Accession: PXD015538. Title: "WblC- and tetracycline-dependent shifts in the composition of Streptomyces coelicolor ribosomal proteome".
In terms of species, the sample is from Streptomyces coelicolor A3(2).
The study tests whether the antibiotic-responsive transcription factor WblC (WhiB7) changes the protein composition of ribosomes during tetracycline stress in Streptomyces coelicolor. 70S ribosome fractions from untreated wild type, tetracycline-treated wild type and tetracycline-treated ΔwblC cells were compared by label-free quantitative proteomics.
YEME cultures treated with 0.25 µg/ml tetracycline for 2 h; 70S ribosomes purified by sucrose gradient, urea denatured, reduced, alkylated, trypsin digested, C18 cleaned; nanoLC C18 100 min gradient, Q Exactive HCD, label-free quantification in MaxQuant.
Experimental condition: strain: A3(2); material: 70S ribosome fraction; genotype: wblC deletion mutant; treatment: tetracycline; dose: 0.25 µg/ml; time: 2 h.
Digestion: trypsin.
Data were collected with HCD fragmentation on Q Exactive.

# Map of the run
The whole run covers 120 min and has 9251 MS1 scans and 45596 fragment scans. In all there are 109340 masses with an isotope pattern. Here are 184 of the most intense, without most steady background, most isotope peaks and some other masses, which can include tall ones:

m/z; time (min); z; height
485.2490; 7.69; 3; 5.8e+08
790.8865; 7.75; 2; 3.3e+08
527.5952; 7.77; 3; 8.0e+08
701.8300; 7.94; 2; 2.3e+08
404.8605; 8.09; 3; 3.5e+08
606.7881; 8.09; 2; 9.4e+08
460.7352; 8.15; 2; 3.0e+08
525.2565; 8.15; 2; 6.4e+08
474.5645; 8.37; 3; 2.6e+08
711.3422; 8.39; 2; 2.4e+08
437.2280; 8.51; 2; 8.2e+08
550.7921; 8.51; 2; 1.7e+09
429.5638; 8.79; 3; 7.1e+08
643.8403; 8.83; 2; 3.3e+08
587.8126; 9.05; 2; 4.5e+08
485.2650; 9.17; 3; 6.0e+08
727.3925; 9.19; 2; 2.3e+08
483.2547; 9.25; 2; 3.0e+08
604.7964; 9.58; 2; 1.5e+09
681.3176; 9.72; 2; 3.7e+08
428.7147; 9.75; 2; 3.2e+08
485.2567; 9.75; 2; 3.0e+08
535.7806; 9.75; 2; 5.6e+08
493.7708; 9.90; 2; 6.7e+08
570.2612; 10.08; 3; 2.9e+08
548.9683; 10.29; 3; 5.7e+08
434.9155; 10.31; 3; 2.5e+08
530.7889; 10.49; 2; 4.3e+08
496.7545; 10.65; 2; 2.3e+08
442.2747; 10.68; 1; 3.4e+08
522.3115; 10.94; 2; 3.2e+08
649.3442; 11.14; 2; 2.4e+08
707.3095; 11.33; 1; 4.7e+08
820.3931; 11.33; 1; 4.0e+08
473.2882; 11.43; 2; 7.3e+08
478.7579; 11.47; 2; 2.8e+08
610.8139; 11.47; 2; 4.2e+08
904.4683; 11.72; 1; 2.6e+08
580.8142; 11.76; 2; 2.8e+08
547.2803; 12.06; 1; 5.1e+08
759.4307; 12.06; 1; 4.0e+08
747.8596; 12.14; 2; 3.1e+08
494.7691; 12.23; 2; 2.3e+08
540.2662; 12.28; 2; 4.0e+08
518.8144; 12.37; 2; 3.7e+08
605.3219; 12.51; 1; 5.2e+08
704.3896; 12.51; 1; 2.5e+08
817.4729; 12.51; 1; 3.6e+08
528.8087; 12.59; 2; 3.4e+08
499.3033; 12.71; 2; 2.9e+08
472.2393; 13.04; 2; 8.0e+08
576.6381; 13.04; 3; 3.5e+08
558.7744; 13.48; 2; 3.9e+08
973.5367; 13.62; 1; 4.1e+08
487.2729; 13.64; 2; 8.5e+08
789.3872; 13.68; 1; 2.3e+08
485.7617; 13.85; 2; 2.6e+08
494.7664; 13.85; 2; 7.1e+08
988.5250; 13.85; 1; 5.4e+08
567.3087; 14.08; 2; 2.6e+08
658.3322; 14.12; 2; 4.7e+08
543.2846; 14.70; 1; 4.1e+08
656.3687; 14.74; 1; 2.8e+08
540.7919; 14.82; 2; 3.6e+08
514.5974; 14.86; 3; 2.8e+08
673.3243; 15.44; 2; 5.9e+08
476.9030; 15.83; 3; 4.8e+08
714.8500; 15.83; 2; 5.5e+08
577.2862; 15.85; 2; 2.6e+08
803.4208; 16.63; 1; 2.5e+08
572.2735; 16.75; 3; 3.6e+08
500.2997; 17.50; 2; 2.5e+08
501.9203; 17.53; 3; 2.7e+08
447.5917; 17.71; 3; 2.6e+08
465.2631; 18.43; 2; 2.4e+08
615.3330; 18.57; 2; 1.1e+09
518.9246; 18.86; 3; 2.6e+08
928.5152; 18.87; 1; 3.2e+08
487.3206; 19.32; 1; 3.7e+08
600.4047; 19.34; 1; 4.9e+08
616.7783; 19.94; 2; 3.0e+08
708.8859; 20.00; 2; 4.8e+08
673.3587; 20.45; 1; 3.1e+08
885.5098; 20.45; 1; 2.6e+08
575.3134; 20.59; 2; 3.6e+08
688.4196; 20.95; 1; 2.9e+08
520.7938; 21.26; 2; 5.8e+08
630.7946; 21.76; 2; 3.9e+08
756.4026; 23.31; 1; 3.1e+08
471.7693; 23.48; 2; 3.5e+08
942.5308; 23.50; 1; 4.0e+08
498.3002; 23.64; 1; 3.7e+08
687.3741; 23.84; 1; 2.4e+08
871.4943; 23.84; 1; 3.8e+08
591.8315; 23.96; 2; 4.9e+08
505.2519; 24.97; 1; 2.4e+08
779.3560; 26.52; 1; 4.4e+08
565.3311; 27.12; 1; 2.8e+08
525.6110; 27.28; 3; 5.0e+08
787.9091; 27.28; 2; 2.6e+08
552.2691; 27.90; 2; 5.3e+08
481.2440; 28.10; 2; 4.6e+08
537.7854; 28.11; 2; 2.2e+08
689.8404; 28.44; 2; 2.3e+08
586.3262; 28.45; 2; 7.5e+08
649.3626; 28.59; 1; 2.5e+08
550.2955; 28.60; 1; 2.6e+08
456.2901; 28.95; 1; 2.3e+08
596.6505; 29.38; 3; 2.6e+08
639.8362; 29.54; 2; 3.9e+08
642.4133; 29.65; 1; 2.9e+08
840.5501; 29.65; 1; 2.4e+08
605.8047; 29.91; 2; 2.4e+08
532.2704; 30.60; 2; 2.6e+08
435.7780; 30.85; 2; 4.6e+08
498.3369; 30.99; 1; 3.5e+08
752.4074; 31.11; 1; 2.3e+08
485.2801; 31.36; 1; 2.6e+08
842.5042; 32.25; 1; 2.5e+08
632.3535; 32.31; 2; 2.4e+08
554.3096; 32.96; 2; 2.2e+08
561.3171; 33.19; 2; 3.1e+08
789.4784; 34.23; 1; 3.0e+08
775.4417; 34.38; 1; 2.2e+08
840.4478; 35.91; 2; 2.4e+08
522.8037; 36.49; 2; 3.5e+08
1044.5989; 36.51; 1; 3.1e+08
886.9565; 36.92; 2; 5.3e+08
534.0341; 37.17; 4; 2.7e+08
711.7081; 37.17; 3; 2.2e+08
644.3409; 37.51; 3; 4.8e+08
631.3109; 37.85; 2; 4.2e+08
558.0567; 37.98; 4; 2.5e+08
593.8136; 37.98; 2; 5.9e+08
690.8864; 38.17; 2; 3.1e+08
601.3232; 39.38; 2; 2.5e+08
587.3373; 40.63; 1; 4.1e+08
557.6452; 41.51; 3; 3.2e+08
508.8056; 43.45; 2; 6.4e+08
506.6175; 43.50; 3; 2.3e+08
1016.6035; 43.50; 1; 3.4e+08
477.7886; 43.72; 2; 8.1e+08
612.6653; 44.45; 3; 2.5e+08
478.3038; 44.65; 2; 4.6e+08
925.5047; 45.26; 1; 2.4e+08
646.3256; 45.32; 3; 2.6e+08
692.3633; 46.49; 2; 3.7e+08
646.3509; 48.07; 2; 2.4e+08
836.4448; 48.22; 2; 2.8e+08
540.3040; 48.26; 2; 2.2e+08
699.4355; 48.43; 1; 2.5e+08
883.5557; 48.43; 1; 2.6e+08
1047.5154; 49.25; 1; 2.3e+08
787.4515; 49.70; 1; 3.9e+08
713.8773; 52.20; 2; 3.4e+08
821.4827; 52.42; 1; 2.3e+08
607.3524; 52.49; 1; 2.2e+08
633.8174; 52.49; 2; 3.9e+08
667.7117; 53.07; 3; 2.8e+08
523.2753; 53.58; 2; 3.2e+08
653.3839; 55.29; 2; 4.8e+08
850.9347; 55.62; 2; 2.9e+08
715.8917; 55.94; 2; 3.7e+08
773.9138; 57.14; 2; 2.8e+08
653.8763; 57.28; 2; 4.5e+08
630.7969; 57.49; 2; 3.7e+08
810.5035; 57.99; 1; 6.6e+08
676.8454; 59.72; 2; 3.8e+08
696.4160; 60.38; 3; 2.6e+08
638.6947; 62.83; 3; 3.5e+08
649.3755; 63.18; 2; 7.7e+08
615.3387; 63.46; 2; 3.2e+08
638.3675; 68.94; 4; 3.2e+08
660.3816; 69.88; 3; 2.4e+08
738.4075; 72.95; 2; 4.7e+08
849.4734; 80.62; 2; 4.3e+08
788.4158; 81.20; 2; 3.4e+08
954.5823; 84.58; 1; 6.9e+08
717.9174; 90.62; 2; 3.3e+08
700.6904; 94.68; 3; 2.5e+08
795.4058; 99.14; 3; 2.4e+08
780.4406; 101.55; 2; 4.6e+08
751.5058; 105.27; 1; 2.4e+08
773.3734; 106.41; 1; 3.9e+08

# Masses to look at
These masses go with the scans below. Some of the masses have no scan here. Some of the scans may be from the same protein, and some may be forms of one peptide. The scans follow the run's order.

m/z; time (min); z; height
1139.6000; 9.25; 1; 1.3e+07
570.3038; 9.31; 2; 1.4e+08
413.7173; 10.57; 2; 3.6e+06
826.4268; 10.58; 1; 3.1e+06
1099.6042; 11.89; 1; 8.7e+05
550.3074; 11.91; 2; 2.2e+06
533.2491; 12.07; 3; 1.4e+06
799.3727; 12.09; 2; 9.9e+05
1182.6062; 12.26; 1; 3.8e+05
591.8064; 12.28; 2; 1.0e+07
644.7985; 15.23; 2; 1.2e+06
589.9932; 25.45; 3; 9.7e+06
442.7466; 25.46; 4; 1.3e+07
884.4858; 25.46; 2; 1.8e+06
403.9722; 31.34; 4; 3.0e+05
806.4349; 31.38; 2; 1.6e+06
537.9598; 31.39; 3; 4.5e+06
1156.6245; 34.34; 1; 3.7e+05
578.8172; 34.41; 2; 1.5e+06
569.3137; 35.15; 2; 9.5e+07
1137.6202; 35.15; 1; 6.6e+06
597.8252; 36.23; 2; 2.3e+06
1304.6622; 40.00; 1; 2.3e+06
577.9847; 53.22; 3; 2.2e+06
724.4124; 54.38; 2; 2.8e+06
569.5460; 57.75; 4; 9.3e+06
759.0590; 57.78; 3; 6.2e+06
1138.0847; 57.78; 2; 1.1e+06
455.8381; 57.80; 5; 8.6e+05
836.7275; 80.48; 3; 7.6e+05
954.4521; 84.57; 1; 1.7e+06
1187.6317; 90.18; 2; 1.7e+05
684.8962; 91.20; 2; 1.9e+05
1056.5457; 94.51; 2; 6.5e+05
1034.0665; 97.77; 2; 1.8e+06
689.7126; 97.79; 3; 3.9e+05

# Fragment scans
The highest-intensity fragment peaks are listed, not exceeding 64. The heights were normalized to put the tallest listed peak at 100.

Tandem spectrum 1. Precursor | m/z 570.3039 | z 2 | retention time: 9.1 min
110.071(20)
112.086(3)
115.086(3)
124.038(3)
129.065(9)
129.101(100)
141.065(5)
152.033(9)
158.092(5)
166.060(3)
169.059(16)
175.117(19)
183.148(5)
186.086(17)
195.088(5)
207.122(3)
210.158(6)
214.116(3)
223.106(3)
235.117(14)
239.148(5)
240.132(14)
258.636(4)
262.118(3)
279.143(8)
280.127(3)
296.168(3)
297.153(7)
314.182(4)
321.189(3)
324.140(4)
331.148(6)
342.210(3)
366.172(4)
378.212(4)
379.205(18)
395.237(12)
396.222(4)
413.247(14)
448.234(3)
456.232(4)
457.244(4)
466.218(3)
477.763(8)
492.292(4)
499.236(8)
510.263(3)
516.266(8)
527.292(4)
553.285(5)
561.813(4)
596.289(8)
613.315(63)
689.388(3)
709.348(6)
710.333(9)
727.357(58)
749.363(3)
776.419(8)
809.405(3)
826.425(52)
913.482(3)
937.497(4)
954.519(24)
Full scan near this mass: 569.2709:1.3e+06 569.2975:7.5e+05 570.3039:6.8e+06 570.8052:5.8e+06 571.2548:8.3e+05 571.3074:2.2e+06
Best match: GQKVNPHGFR (99%)
From: Small ribosomal subunit protein uS3 (rpsC, Q9L0D4)
Ions assigned: 110.071 (Imm-H), 112.086 (Imm-R-NH3), 158.092 (a2), 169.059 (b2-NH3), 175.117 (y1), 186.086 (b2), 195.088 (HG internal), 207.122 (PH-CO internal), 214.116 (VN internal), 235.117 (PH internal), 296.168 (b3-H2O), 297.153 (b3-NH3), 314.182 (b3), 342.210 (KVN internal), 379.205 (y3), 395.237 (b4-H2O), 396.222 (b4-NH3), 413.247 (b4), 477.763 (y8^2+), 499.236 (y4-NH3), 510.263 (b5-NH3), 516.266 (y4), 527.292 (b5), 596.289 (y5-NH3), 613.315 (y5), 710.333 (y6-NH3), 727.357 (y6), 809.405 (y7-NH3), 826.425 (y7), 937.497 (y8-NH3), 954.519 (y8)

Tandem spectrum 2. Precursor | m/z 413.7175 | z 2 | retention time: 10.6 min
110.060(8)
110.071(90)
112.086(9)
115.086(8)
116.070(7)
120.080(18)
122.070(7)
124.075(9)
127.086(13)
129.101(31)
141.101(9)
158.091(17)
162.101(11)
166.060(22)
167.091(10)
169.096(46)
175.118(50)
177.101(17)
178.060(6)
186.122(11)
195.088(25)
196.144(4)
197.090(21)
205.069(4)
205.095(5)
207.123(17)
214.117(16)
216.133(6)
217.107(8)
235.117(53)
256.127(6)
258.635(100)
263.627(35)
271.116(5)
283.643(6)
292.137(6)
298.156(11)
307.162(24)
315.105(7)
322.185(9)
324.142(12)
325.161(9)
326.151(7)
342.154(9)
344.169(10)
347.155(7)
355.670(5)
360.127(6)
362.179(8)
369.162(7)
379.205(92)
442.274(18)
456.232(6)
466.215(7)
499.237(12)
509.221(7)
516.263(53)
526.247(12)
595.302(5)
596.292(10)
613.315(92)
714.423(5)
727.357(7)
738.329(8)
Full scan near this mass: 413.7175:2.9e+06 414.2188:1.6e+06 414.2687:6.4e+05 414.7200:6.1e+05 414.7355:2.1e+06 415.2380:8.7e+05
Compared with scan 1, the neutral mass is about 313.17 Da lighter. Shared peaks include that scan's y1, y3, y4, y5 and y6. Shifted by that mass: scan 1's b5 to 214.117 (b2 here).
Best match: VNPHGFR (99%)
From: Small ribosomal subunit protein uS3 (rpsC, Q9L0D4)
Ions assigned: 110.071 (Imm-H), 112.086 (Imm-R-NH3), 120.080 (Imm-F), 158.091 (y1-NH3), 167.091 (HG-CO internal), 175.118 (y1), 177.101 (GF-CO internal), 186.122 (a2), 195.088 (HG internal), 197.090 (b2-NH3), 205.095 (GF internal), 207.123 (PH-CO internal), 214.117 (b2), 235.117 (PH internal), 258.635 (y4^2+), 292.137 (PHG internal), 307.162 (y5^2+), 322.185 (y2), 342.154 (HGF internal), 355.670 (y6-NH3^2+), 362.179 (y3-NH3), 379.205 (y3), 499.237 (y4-NH3), 516.263 (y4), 596.292 (y5-NH3), 613.315 (y5), 727.357 (y6)

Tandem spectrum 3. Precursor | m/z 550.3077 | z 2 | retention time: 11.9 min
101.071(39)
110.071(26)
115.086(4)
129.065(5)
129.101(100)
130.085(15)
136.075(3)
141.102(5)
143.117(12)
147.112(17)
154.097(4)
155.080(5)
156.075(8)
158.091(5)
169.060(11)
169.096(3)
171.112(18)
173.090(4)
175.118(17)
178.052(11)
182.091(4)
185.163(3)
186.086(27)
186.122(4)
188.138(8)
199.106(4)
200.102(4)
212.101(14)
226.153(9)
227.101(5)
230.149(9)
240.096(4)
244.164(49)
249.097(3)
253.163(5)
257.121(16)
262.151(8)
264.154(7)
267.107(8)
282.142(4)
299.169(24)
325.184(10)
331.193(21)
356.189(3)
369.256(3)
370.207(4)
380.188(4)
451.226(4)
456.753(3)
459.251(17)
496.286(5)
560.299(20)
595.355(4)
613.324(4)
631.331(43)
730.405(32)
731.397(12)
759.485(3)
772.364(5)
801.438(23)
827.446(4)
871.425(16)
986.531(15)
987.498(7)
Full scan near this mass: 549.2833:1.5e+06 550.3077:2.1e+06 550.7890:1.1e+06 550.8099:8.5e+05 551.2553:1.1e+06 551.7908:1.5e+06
Best match: IGQAVATGASPK (99%)
From: Solute-binding protein (Putative secreted protein) (SCO4286, Q9KXV5)
Ions assigned: 101.071 (Imm-Q), 129.065 (GA internal), 129.101 (y1-H2O), 130.085 (y1-NH3), 143.117 (a2), 147.112 (y1), 155.080 (AT-H2O internal), 158.091 (GQ-CO internal), 171.112 (b2), 173.090 (AT internal), 186.086 (GQ internal), 200.102 (QA internal), 226.153 (y2-H2O), 244.164 (y2), 257.121 (GQA internal), 282.142 (b3-NH3), 299.169 (b3), 331.193 (y3), 356.189 (GQAV internal), 370.207 (b4), 459.251 (y5), 560.299 (y6), 613.324 (y7-H2O), 631.331 (y7), 730.405 (y8), 801.438 (y9), 986.531 (y11)

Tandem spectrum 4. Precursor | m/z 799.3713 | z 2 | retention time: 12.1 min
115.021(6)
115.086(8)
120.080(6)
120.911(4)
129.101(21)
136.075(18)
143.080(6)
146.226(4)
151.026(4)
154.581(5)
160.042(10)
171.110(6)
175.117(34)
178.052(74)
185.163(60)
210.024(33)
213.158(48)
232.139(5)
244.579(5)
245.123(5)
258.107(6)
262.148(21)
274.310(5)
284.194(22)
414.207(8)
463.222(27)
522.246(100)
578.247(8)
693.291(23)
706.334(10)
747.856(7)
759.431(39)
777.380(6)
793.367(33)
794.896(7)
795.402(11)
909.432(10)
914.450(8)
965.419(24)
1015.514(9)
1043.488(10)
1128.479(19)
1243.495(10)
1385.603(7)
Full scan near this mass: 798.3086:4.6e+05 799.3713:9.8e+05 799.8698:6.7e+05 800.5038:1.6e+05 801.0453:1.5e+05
Best match: LVAADYGDSKDNSSR (99%)
From: Solute-binding protein (Putative secreted protein) (SCO4286, Q9KXV5)
Ions assigned: 115.086 (AA-CO internal), 136.075 (Imm-Y), 143.080 (AA internal), 171.110 (VA internal), 175.117 (y1), 185.163 (a2), 213.158 (b2), 245.123 (y2-NH3), 258.107 (AAD internal), 262.148 (y2), 284.194 (b3), 463.222 (y4), 578.247 (y5), 693.291 (y13^2+), 706.334 (y6), 793.367 (y7), 965.419 (y9), 1128.479 (y10), 1243.495 (y11)

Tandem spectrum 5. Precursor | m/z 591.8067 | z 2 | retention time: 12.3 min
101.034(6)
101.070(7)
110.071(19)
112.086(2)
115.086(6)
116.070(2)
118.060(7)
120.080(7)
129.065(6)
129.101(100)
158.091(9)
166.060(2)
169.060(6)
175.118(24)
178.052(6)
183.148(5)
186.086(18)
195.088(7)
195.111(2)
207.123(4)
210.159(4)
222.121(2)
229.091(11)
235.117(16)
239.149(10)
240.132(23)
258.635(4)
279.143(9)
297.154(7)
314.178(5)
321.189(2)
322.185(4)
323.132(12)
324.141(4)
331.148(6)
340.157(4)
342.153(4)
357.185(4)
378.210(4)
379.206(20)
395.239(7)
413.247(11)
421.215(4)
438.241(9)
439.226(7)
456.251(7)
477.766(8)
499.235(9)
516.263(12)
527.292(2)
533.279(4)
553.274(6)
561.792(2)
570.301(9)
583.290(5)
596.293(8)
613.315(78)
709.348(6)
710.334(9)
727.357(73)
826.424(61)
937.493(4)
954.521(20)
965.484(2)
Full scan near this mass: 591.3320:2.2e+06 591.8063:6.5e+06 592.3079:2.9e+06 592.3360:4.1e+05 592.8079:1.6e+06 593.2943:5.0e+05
Relative to scan 1, the neutral mass is about 43.01 Da heavier. Shared peaks include that scan's y1, y3, y4, y5, y6, y7, y8 and y8^2+. Shifted by that mass: scan 1's b2 to 229.091, b3 to 357.185, b4 to 456.251, b5 to 570.301.
Best match: [Carbamyl]-GQKVNPHGFR (90%)
From: Small ribosomal subunit protein uS3 (rpsC, Q9L0D4)
Ions assigned: 101.034 (b1), 101.070 (Imm-Q), 110.071 (Imm-H), 112.086 (Imm-R-NH3), 120.080 (Imm-F), 158.091 (y1-NH3), 175.118 (y1), 195.088 (HG internal), 207.123 (PH-CO internal), 229.091 (b2), 235.117 (PH internal), 322.185 (y2), 340.157 (b3-NH3), 342.153 (HGF internal), 357.185 (b3), 379.206 (y3), 438.241 (b4-H2O), 439.226 (b4-NH3), 456.251 (b4), 477.766 (y8^2+), 499.235 (y4-NH3), 516.263 (y4), 533.279 (y9-NH3^2+), 553.274 (b5-NH3), 570.301 (b5), 583.290 (precursor-NH3^2+), 596.293 (y5-NH3), 613.315 (y5), 710.334 (y6-NH3), 727.357 (y6), 826.424 (y7), 937.493 (y8-NH3), 954.521 (y8)

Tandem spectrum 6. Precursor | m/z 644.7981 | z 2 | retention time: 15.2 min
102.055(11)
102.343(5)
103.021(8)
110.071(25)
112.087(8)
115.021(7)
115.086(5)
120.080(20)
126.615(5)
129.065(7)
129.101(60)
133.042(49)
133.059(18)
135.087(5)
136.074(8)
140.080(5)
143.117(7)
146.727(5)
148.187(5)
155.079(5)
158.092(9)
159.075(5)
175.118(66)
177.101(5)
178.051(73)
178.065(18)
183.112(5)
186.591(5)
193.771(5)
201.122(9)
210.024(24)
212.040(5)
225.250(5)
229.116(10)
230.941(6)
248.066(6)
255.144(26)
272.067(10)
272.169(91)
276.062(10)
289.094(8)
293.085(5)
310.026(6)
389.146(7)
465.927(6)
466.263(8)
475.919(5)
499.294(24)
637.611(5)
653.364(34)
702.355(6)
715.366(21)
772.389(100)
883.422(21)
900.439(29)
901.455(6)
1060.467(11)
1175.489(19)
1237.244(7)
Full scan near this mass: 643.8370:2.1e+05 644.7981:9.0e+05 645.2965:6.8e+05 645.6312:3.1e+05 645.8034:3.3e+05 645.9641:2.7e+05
Best match: IDC[Carbamidomethyl]QGSENIPR (99%)
From: Acyltransferase (SCO1085, Q9K3R3)
Ions assigned: 102.055 (Imm-E), 112.087 (Imm-R-NH3), 133.042 (Imm-C(cam)), 158.092 (y1-NH3), 175.118 (y1), 201.122 (a2), 229.116 (b2), 248.066 (DC[Carbamidomethyl]-CO internal), 255.144 (y2-NH3), 272.169 (y2), 276.062 (DC[Carbamidomethyl] internal), 289.094 (C[Carbamidomethyl]Q internal), 389.146 (b3), 499.294 (y4), 715.366 (y6), 772.389 (y7), 883.422 (y8-NH3), 900.439 (y8), 1060.467 (y9), 1175.489 (y10)

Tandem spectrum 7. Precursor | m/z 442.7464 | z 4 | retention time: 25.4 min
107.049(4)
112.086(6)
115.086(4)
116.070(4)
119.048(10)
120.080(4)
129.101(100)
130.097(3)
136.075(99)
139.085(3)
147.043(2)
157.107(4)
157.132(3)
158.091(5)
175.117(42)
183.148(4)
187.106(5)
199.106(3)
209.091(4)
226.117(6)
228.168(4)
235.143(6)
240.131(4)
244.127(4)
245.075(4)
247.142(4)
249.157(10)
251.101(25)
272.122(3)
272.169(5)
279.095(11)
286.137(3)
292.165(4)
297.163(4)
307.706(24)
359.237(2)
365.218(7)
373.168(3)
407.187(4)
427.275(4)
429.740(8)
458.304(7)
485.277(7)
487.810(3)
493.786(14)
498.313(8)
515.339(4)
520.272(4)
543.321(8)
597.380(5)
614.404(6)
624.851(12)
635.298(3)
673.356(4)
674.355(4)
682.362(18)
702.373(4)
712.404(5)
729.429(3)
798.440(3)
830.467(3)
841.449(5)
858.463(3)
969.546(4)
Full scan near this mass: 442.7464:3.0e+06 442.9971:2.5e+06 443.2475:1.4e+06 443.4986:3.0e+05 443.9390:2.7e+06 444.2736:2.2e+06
Best match: LYKDYVKEDVAIRR (99%)
From: Small ribosomal subunit protein uS3 (rpsC, Q9L0D4)
Ions assigned: 112.086 (Imm-R-NH3), 136.075 (Imm-Y), 157.107 (y1-H2O), 158.091 (y1-NH3), 175.117 (y1), 228.168 (VK internal), 244.127 (KD internal), 245.075 (ED internal), 249.157 (a2), 251.101 (DY-CO internal), 279.095 (DY internal), 286.137 (DVA internal), 292.165 (YK internal), 307.706 (y5^2+), 365.218 (y6^2+), 373.168 (KED internal), 407.187 (YKD internal), 427.275 (y3-NH3), 429.740 (y7^2+), 485.277 (y8-NH3^2+), 493.786 (y8^2+), 498.313 (y4-NH3), 515.339 (y4), 520.272 (b4), 543.321 (y9^2+), 597.380 (y5-NH3), 614.404 (y5), 624.851 (y10^2+), 673.356 (y11-H2O^2+), 682.362 (y11^2+), 712.404 (y6-NH3), 729.429 (y6), 841.449 (y7-NH3), 969.546 (y8-NH3)

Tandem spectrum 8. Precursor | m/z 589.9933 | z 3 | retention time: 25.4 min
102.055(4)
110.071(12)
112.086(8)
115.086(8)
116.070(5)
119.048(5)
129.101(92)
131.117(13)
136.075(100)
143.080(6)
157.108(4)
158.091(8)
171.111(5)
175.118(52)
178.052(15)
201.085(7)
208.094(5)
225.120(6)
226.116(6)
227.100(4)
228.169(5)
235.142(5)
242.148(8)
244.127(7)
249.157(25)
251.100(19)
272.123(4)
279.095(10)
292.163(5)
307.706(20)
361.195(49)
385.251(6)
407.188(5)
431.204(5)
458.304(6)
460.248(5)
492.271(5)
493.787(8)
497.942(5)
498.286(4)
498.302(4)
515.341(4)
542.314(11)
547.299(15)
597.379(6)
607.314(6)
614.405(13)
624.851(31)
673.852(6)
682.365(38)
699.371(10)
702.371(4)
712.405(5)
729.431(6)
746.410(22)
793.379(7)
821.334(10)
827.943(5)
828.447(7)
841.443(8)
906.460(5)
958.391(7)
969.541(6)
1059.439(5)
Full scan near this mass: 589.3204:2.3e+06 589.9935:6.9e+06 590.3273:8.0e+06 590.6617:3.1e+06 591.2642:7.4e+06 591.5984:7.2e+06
Same neutral mass as scan 7, at another charge and at about the same time. Recurring here: scan 7's y1, y4, y5, y5^2+, y6, y8^2+, y10^2+ and y11^2+.
Best match: LYKDYVKEDVAIRR (99%)
From: Small ribosomal subunit protein uS3 (rpsC, Q9L0D4)
Ions assigned: 102.055 (Imm-E), 112.086 (Imm-R-NH3), 136.075 (Imm-Y), 157.108 (y1-H2O), 158.091 (y1-NH3), 171.111 (VA internal), 175.118 (y1), 228.169 (VK internal), 244.127 (KD internal), 249.157 (a2), 251.100 (DY-CO internal), 279.095 (DY internal), 292.163 (YK internal), 307.706 (y5^2+), 407.188 (YKD internal), 493.787 (y8^2+), 497.942 (y12^3+), 515.341 (y4), 597.379 (y5-NH3), 614.405 (y5), 624.851 (y10^2+), 673.852 (y11-NH3^2+), 682.365 (y11^2+), 712.405 (y6-NH3), 729.431 (y6), 746.410 (y12^2+), 827.943 (y13^2+), 828.447 (y13^2+ 13C), 841.443 (y7-NH3), 969.541 (y8-NH3)

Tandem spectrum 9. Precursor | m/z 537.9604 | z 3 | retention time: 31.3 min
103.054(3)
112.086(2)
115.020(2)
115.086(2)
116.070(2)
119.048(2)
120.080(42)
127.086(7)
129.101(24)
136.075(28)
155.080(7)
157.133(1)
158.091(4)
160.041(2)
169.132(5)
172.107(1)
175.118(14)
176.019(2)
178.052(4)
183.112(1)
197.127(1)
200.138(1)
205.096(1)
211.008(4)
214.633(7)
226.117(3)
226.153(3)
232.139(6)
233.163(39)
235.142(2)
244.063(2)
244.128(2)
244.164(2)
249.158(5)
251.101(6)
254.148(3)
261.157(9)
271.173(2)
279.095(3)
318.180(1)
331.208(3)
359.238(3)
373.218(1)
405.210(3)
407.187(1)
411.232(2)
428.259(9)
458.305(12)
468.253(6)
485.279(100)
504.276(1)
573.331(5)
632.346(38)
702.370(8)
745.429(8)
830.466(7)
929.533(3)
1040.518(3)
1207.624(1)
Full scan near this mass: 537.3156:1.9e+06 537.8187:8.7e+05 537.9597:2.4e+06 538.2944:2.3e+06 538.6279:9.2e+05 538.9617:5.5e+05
Compared with scan 7, this peptide measures about 156.10 Da lighter. Shared peaks include that scan's y1. Moved by the same mass: scan 7's y4 to 359.238 (y3 here), y5 to 458.305 (y4 here), y6 to 573.331 (y5 here).
Best match: LYKDYVKEDVAIR (99%)
From: Small ribosomal subunit protein uS3 (rpsC, Q9L0D4)
Ions assigned: 112.086 (Imm-R-NH3), 136.075 (Imm-Y), 158.091 (y1-NH3), 175.118 (y1), 249.158 (a2), 271.173 (y2-NH3), 359.238 (y3), 458.305 (y4), 573.331 (y5), 702.370 (y6), 830.466 (y7), 929.533 (y8), 1207.624 (y10)

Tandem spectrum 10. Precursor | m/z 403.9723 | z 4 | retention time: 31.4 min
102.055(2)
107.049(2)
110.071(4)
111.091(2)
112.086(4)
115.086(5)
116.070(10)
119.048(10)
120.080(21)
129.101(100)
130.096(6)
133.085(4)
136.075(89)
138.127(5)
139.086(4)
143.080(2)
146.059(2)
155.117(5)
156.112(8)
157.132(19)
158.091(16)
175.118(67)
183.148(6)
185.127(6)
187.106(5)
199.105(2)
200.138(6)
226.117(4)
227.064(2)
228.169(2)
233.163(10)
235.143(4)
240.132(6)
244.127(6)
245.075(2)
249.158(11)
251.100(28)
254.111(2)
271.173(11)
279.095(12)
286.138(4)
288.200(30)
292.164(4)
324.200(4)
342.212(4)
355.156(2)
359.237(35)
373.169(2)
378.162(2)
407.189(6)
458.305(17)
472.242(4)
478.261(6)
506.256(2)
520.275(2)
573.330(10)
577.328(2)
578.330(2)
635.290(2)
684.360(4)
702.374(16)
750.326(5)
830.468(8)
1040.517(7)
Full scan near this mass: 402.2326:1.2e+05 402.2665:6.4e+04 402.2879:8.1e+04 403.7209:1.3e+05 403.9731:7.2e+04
Best match: LYKDYVKEDVAIR picked at isotope +1 (99%)
From: Small ribosomal subunit protein uS3 (rpsC, Q9L0D4)
Ions assigned: 102.055 (Imm-E), 112.086 (Imm-R-NH3), 136.075 (Imm-Y), 157.132 (AI-CO internal), 158.091 (y1-NH3), 175.118 (y1), 185.127 (AI internal), 227.064 (ED-H2O internal), 228.169 (VK internal), 244.127 (KD internal), 245.075 (ED internal), 249.158 (a2), 251.100 (DY-CO internal), 271.173 (y2-NH3), 279.095 (DY internal), 286.138 (DVA internal), 288.200 (y2), 292.164 (YK internal), 342.212 (y3-NH3), 355.156 (KED-H2O internal), 359.237 (y3), 373.169 (KED internal), 378.162 (DYV internal), 407.189 (YKD internal), 458.305 (y4), 506.256 (KDYV internal), 520.275 (b4), 573.330 (y5), 684.360 (y6-H2O), 702.374 (y6), 830.468 (y7)

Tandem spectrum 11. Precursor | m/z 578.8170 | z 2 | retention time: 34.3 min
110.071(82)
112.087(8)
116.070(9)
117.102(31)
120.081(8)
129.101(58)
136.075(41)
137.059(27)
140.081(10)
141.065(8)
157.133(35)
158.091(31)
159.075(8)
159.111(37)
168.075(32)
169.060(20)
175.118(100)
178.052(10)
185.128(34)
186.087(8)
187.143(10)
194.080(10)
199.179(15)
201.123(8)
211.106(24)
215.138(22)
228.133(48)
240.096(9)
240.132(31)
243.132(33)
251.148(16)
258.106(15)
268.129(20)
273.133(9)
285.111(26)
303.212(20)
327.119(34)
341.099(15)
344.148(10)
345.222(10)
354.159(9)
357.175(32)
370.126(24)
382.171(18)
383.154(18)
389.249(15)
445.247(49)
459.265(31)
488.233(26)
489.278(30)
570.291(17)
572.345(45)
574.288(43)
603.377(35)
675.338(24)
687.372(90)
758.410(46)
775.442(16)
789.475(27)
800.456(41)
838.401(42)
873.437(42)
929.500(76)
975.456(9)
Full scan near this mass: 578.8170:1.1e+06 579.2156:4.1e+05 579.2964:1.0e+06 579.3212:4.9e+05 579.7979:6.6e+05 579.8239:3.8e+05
Best match: VQELLEAAQR (99%)
From: Acyltransferase (SCO1085, Q9K3R3)
Ions assigned: 112.087 (Imm-R-NH3), 158.091 (y1-NH3), 175.118 (y1), 211.106 (b2-NH3), 228.133 (b2), 357.175 (b3), 445.247 (y4), 574.288 (y5), 687.372 (y6), 800.456 (y7), 929.500 (y8)
Likely also present: QGVDADINGLR (2+, m/z 579.30): 186.087 (b2), 345.222 (y3), 459.265 (y4), 572.345 (y5), 758.410 (y7), 873.437 (y8)

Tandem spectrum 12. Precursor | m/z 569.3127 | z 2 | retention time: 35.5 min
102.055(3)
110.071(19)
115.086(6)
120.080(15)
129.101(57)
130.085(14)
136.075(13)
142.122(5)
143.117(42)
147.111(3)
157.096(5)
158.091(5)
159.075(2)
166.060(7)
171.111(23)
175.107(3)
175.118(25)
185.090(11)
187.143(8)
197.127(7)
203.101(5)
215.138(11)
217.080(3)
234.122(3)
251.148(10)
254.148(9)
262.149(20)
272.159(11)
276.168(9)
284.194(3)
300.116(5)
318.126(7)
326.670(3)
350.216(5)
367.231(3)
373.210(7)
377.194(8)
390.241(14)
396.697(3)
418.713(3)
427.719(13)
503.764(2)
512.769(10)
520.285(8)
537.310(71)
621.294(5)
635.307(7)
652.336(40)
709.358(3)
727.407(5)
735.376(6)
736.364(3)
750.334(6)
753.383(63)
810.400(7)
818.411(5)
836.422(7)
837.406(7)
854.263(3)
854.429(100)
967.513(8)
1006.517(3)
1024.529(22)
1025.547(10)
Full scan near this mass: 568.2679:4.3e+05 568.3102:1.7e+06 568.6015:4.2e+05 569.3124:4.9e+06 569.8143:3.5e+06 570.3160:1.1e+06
Best match: LGITTDFKSR (99%)
From: Small ribosomal subunit protein uS3 (rpsC, Q9L0D4)
Ions assigned: 120.080 (Imm-F), 143.117 (a2), 158.091 (y1-NH3), 171.111 (b2), 175.107 (TT-CO internal), 175.118 (y1), 185.090 (TT-H2O internal), 187.143 (IT-CO internal), 197.127 (IT-H2O internal), 203.101 (TT internal), 215.138 (IT internal), 217.080 (TD internal), 254.148 (GIT-H2O internal), 262.149 (y2), 272.159 (GIT internal), 276.168 (FK internal), 284.194 (b3), 300.116 (TTD-H2O internal), 318.126 (TTD internal), 326.670 (y5^2+), 367.231 (b4-H2O), 377.194 (y6^2+), 390.241 (y3), 418.713 (y7-H2O^2+), 427.719 (y7^2+), 503.764 (y9-H2O^2+), 512.769 (y9^2+), 520.285 (y4-NH3), 537.310 (y4), 635.307 (y5-NH3), 652.336 (y5), 735.376 (y6-H2O), 753.383 (y6), 836.422 (y7-H2O), 837.406 (y7-NH3), 854.429 (y7), 967.513 (y8), 1006.517 (y9-H2O), 1024.529 (y9)

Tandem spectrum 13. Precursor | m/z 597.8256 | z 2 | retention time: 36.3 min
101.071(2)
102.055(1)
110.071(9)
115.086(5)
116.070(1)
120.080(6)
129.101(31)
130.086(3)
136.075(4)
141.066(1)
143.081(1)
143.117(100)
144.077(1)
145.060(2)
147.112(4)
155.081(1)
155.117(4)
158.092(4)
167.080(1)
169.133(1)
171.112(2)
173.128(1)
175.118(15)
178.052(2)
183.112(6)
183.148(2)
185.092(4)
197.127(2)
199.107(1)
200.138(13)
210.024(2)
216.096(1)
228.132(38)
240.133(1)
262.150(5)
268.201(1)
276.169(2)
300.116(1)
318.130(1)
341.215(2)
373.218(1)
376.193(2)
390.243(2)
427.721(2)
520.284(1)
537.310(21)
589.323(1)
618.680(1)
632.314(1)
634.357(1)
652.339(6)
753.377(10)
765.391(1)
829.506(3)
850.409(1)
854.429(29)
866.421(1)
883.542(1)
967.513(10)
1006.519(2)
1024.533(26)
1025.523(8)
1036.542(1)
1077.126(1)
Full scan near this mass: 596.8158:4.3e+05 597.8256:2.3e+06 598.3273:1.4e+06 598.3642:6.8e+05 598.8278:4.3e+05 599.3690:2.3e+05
Compared with scan 12, the neutral mass is about 57.03 Da heavier. The peaks in common include scan 12's y3, y4, y5, y6, y7, y7^2+, y8 and y9. Shifted by that mass: that scan's b2 to 228.132, b3 to 341.215.
Best match: [Carbamidomethyl]-LGITTDFKSR (85%) or something unlisted (15%)
From: Small ribosomal subunit protein uS3 (rpsC, Q9L0D4)
Ions assigned: 120.080 (Imm-F), 143.117 (a1), 158.092 (y1-NH3), 171.112 (b1), 175.118 (y1), 200.138 (a2), 228.132 (b2), 262.150 (y2), 276.169 (FK internal), 300.116 (TTD-H2O internal), 318.130 (TTD internal), 341.215 (b3), 373.218 (y3-NH3), 390.243 (y3), 427.721 (y7^2+), 520.284 (y4-NH3), 537.310 (y4), 652.339 (y5), 753.377 (y6), 854.429 (y7), 967.513 (y8), 1006.519 (y9-H2O), 1024.533 (y9)

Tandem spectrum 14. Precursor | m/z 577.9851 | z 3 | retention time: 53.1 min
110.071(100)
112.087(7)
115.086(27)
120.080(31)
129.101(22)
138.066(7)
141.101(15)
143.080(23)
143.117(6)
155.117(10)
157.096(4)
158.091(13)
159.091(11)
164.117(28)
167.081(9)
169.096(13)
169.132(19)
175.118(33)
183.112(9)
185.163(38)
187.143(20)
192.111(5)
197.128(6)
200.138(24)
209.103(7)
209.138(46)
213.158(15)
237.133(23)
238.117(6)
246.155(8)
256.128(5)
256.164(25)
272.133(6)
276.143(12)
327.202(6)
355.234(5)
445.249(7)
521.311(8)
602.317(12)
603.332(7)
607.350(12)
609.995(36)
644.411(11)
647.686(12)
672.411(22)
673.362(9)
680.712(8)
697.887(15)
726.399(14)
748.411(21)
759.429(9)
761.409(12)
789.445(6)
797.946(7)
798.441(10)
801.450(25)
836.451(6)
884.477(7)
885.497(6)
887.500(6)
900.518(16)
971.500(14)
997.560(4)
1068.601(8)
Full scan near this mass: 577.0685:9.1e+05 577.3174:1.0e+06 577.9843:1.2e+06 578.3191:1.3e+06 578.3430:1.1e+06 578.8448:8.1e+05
Best match: HVTPAVRPDDVLSGLR (90%)
From: DUF2344 domain-containing protein (SCO2600, Q9L1H7)
Ions assigned: 110.071 (Imm-H), 112.087 (Imm-R-NH3), 158.091 (y1-NH3), 175.118 (y1), 209.138 (a2), 237.133 (b2), 644.411 (y6), 697.887 (y13^2+), 748.411 (y14^2+), 759.429 (y7), 797.946 (y15^2+), 798.441 (y15^2+ 13C), 971.500 (y9)

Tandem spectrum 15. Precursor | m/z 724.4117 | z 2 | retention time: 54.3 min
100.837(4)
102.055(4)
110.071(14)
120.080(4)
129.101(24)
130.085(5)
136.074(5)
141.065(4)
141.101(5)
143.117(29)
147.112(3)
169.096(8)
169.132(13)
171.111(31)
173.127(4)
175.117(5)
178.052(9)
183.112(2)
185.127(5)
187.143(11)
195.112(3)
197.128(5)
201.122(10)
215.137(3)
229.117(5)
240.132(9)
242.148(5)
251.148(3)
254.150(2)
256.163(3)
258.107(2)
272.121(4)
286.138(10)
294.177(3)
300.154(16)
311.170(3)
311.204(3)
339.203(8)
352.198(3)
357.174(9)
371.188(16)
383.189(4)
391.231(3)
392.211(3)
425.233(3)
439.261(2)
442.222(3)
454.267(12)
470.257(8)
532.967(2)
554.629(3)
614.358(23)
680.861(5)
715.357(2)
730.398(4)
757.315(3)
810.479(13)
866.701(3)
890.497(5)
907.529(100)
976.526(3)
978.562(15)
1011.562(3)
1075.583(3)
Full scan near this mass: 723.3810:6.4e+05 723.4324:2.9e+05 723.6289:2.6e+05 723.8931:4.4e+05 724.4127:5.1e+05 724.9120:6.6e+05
Best match: AVADLAPPVPAAVTR (99%)
From: DUF2344 domain-containing protein (SCO2600, Q9L1H7)
Ions assigned: 141.101 (AP-CO internal), 143.117 (a2), 169.096 (AP internal), 169.132 (PV-CO internal), 171.111 (b2), 173.127 (VT-CO internal), 175.117 (y1), 183.112 (VT-H2O internal), 185.127 (LA internal), 195.112 (PP internal), 197.128 (PV internal), 201.122 (VT internal), 229.117 (DL internal), 240.132 (PAA internal), 242.148 (b3), 286.138 (VAD internal), 294.177 (PPV internal), 300.154 (ADL internal), 357.174 (b4), 371.188 (ADLA internal), 391.231 (PPVP internal), 454.267 (y9^2+), 470.257 (b5), 614.358 (y6), 810.479 (y8), 890.497 (y9-NH3), 907.529 (y9), 978.562 (y10)

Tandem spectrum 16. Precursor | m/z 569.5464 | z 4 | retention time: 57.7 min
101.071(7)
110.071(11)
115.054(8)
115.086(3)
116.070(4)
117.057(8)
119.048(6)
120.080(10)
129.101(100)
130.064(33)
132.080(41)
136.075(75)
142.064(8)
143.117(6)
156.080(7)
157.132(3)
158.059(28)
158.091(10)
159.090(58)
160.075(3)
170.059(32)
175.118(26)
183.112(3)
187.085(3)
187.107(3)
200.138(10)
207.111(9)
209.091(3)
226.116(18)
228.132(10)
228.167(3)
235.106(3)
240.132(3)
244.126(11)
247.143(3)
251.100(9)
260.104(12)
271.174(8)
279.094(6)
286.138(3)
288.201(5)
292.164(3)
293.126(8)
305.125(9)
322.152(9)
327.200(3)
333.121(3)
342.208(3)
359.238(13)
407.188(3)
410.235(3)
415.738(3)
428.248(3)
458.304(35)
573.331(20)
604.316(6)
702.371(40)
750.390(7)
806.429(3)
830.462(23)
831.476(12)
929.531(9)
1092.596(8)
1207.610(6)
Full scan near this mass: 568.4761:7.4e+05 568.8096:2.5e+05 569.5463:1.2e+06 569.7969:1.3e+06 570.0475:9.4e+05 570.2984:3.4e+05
Against scan 9, the neutral mass is about 663.30 Da heavier. Shared peaks include scan 9's y1, y3, y4, y5, y6, y7, y8 and y10.
Best match: WYADKLYKDYVKEDVAIR (99%)
From: Small ribosomal subunit protein uS3 (rpsC, Q9L0D4)
Ions assigned: 136.075 (Imm-Y), 158.091 (y1-NH3), 159.090 (Imm-W), 175.118 (y1), 207.111 (YA-CO internal), 228.167 (VK internal), 235.106 (YA internal), 244.126 (DK internal), 251.100 (DY-CO internal), 271.174 (y2-NH3), 279.094 (DY internal), 286.138 (DVA internal), 288.201 (y2), 292.164 (YK internal), 322.152 (a2), 342.208 (y3-NH3), 359.238 (y3), 407.188 (YKD internal), 415.738 (y7^2+), 428.248 (ADKL internal), 458.304 (y4), 573.331 (y5), 604.316 (y10^2+), 702.371 (y6), 806.429 (y13^2+), 830.462 (y7), 929.531 (y8), 1092.596 (y9), 1207.610 (y10)

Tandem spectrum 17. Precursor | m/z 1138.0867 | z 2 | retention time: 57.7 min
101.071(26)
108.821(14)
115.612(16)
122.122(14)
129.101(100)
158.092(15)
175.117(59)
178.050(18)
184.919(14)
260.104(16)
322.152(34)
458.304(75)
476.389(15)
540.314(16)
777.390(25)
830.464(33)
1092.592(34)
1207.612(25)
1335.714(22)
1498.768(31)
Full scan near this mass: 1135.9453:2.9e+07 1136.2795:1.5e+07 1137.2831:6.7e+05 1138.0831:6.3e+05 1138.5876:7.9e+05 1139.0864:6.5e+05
Same neutral mass as scan 16, in a different charge state and at about the same time. Recurring here: that scan's y1, y4, y7, y9 and y10.
Best match: WYADKLYKDYVKEDVAIR (90%)
From: Small ribosomal subunit protein uS3 (rpsC, Q9L0D4)
Ions assigned: 158.092 (y1-NH3), 175.117 (y1), 322.152 (a2), 458.304 (y4), 777.390 (b6), 830.464 (y7), 1092.592 (y9), 1207.612 (y10), 1335.714 (y11), 1498.768 (y12)

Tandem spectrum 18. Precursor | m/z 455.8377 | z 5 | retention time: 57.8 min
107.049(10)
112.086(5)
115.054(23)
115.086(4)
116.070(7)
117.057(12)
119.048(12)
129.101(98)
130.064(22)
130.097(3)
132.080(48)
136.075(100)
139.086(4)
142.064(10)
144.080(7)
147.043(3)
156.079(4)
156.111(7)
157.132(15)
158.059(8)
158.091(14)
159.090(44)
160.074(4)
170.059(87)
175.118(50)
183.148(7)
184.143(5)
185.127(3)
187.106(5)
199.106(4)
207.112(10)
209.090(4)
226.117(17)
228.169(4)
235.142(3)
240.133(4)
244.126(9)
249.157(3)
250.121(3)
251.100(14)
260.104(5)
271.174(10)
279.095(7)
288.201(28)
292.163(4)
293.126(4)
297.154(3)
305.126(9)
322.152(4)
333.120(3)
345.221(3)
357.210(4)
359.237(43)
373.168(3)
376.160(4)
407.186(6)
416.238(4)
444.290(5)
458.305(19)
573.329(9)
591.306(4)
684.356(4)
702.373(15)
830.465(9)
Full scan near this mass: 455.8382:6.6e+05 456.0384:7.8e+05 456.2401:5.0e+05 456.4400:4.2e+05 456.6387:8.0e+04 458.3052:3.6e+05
Same neutral mass as scan 16, in a different charge state and at about the same time. The peaks in common include scan 16's y1, y2, y3, y4, y5, y6 and y7.
Best match: WYADKLYKDYVKEDVAIR (90%)
From: Small ribosomal subunit protein uS3 (rpsC, Q9L0D4)
Ions assigned: 112.086 (Imm-R-NH3), 136.075 (Imm-Y), 158.091 (y1-NH3), 159.090 (Imm-W), 175.118 (y1), 271.174 (y2-NH3), 288.201 (y2), 322.152 (a2), 357.210 (DKL internal), 359.237 (y3), 373.168 (KED internal), 407.186 (YKD internal), 458.305 (y4), 573.329 (y5), 684.356 (y6-H2O), 702.373 (y6), 830.465 (y7)

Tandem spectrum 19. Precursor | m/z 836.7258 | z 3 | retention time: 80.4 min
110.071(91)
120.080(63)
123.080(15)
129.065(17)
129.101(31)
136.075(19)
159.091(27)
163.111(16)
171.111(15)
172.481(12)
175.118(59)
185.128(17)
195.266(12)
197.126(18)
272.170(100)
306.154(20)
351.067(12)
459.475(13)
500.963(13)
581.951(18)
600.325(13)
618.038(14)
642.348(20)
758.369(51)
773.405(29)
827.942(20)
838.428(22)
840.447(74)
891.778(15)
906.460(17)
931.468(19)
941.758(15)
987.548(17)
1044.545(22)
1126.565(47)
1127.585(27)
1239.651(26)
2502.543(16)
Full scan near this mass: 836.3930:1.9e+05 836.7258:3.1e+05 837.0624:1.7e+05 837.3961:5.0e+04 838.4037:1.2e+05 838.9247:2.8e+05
Best match: GADDTWWMPAHLGGTAPTPEQLR picked at isotope +1 (90%)
From: Acyltransferase (SCO1085, Q9K3R3)
Ions assigned: 110.071 (Imm-H), 129.065 (b2), 159.091 (Imm-W), 175.118 (y1), 306.154 (PAH internal), 642.348 (y5), 838.428 (y16^2+), 840.447 (y7), 931.468 (y17^2+), 1126.565 (y11), 1239.651 (y12)

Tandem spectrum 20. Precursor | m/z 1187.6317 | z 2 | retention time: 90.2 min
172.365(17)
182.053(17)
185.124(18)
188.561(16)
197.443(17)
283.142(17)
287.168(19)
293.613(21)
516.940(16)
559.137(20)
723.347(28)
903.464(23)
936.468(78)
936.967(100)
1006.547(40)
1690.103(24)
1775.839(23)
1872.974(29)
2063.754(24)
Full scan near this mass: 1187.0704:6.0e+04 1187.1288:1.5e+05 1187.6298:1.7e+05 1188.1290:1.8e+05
Best match: no confident match

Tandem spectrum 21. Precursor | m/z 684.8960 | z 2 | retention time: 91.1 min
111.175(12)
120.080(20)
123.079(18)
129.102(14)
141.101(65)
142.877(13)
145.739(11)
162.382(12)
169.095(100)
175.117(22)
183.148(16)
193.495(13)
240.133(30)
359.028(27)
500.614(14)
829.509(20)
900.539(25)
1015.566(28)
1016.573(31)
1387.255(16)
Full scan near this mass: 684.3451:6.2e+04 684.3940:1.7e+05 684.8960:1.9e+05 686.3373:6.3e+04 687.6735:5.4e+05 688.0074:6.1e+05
Best match: APAIDALVVLTER picked at isotope +1 (99%)
From: Exopolysaccharide phosphotransferase SCO2592 (SCO2592, Q9L1I4)
Ions assigned: 141.101 (a2), 169.095 (b2), 175.117 (y1), 240.133 (b3), 829.509 (y7), 900.539 (y8), 1015.566 (y9), 1016.573 (y9 13C)

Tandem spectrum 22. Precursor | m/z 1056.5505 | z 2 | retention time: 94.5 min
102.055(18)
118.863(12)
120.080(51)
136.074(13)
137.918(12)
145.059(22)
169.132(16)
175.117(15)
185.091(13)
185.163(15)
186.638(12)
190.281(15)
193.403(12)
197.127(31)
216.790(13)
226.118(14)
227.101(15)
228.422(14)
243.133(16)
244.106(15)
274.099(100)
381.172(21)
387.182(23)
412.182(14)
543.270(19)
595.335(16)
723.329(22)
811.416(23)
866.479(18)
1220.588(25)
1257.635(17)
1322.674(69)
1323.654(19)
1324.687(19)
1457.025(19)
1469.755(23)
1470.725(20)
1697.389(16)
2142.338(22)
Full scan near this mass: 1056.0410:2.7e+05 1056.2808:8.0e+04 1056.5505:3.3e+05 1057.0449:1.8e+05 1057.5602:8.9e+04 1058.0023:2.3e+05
Best match: SGEIVGVFPEATISESFTLK picked at isotope +1 (90%)
From: Acyltransferase (SCO1085, Q9K3R3)
Ions assigned: 102.055 (Imm-E), 120.080 (Imm-F), 145.059 (b2), 227.101 (PE internal), 243.133 (EI internal), 274.099 (b3), 387.182 (b4), 543.270 (b6), 595.335 (y5), 811.416 (y7), 1322.674 (y12), 1469.755 (y13)

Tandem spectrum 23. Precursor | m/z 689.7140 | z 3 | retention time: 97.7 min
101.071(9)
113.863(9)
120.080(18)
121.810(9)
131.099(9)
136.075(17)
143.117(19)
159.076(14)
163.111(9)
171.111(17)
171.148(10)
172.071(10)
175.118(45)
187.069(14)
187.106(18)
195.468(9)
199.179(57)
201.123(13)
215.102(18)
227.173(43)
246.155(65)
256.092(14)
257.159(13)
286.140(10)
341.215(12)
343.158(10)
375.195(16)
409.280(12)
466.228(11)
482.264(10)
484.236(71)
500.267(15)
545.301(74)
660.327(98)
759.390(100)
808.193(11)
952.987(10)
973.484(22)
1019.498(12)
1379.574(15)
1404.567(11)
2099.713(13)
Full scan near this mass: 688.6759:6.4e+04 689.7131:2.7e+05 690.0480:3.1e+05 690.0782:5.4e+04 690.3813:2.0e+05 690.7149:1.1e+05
Best match: LLLDASLPTGLDVVDAVEAR (90%)
From: DUF2344 domain-containing protein (SCO2600, Q9L1H7)
Ions assigned: 143.117 (GL-CO internal), 159.076 (AS internal), 171.111 (GL internal), 175.118 (y1), 187.069 (DA internal), 187.106 (DV-CO internal), 199.179 (a2), 201.123 (SL internal), 215.102 (DV internal), 227.173 (b2), 246.155 (y2), 286.140 (GLD internal), 375.195 (y3), 484.236 (PTGLD internal), 545.301 (y5), 660.327 (y6), 759.390 (y7), 973.484 (y9)

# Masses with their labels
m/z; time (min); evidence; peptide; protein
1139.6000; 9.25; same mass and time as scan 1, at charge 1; GQKVNPHGFR; rpsC
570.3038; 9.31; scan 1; GQKVNPHGFR; rpsC
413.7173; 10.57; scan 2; VNPHGFR; rpsC
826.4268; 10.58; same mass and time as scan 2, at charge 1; VNPHGFR; rpsC
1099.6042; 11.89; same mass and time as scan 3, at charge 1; IGQAVATGASPK; Solute-binding protein (Putative secreted protein) (Q9KXV5)
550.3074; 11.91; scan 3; IGQAVATGASPK; Solute-binding protein (Putative secreted protein) (Q9KXV5)
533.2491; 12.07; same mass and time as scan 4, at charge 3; LVAADYGDSKDNSSR; Solute-binding protein (Putative secreted protein) (Q9KXV5)
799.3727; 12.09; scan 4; LVAADYGDSKDNSSR; Solute-binding protein (Putative secreted protein) (Q9KXV5)
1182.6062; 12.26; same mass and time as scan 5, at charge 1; [Carbamyl]-GQKVNPHGFR; rpsC
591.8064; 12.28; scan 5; [Carbamyl]-GQKVNPHGFR; rpsC
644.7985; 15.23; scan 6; IDC[Carbamidomethyl]QGSENIPR; Acyltransferase (Q9K3R3)
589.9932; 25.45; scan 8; LYKDYVKEDVAIRR; rpsC
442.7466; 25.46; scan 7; LYKDYVKEDVAIRR; rpsC
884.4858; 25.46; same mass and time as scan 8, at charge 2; LYKDYVKEDVAIRR; rpsC
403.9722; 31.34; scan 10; LYKDYVKEDVAIR picked at isotope +1; rpsC
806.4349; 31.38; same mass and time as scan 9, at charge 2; LYKDYVKEDVAIR; rpsC
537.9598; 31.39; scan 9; LYKDYVKEDVAIR; rpsC
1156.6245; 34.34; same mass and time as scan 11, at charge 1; VQELLEAAQR; Acyltransferase (Q9K3R3)
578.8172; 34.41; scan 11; VQELLEAAQR; Acyltransferase (Q9K3R3)
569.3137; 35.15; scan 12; LGITTDFKSR; rpsC
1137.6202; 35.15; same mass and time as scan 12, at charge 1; LGITTDFKSR; rpsC
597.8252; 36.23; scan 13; [Carbamidomethyl]-LGITTDFKSR; rpsC
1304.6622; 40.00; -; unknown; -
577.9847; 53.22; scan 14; HVTPAVRPDDVLSGLR; DUF2344 domain-containing protein (Q9L1H7)
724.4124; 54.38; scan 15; AVADLAPPVPAAVTR; DUF2344 domain-containing protein (Q9L1H7)
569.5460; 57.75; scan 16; WYADKLYKDYVKEDVAIR; rpsC
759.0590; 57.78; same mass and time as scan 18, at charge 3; WYADKLYKDYVKEDVAIR; rpsC
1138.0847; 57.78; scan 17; WYADKLYKDYVKEDVAIR; rpsC
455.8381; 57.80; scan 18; WYADKLYKDYVKEDVAIR; rpsC
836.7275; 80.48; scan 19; GADDTWWMPAHLGGTAPTPEQLR picked at isotope +1; Acyltransferase (Q9K3R3)
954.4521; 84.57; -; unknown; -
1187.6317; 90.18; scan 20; unknown; -
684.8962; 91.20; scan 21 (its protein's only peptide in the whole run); APAIDALVVLTER picked at isotope +1; SCO2592 (rests on one peptide)
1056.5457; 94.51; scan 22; SGEIVGVFPEATISESFTLK picked at isotope +1; Acyltransferase (Q9K3R3)
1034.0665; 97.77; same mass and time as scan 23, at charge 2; LLLDASLPTGLDVVDAVEAR; DUF2344 domain-containing protein (Q9L1H7)
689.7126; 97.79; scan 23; LLLDASLPTGLDVVDAVEAR; DUF2344 domain-containing protein (Q9L1H7)

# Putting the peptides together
- Scans 1, 2, 5, 7, 8, 9, 10, 12, 13, 16, 17 and 18: 6 peptides of Small ribosomal subunit protein uS3 (rpsC, Q9L0D4). These scans cover residues 2-40 of its 277 residues.
- Scans 3 and 4: 2 peptides of Solute-binding protein (Putative secreted protein) (SCO4286, Q9KXV5). These scans cover residues 37-51 and 393-404 of its 421 residues.
- Scans 6, 11, 19 and 22: 4 peptides of Acyltransferase (SCO1085, Q9K3R3). These scans cover residues 24-34, 108-127, 198-207 and 215-237 of its 242 residues.
- Scans 14, 15 and 23: 3 peptides of DUF2344 domain-containing protein (SCO2600, Q9L1H7). These scans cover residues 81-100 and 187-217 of its 258 residues.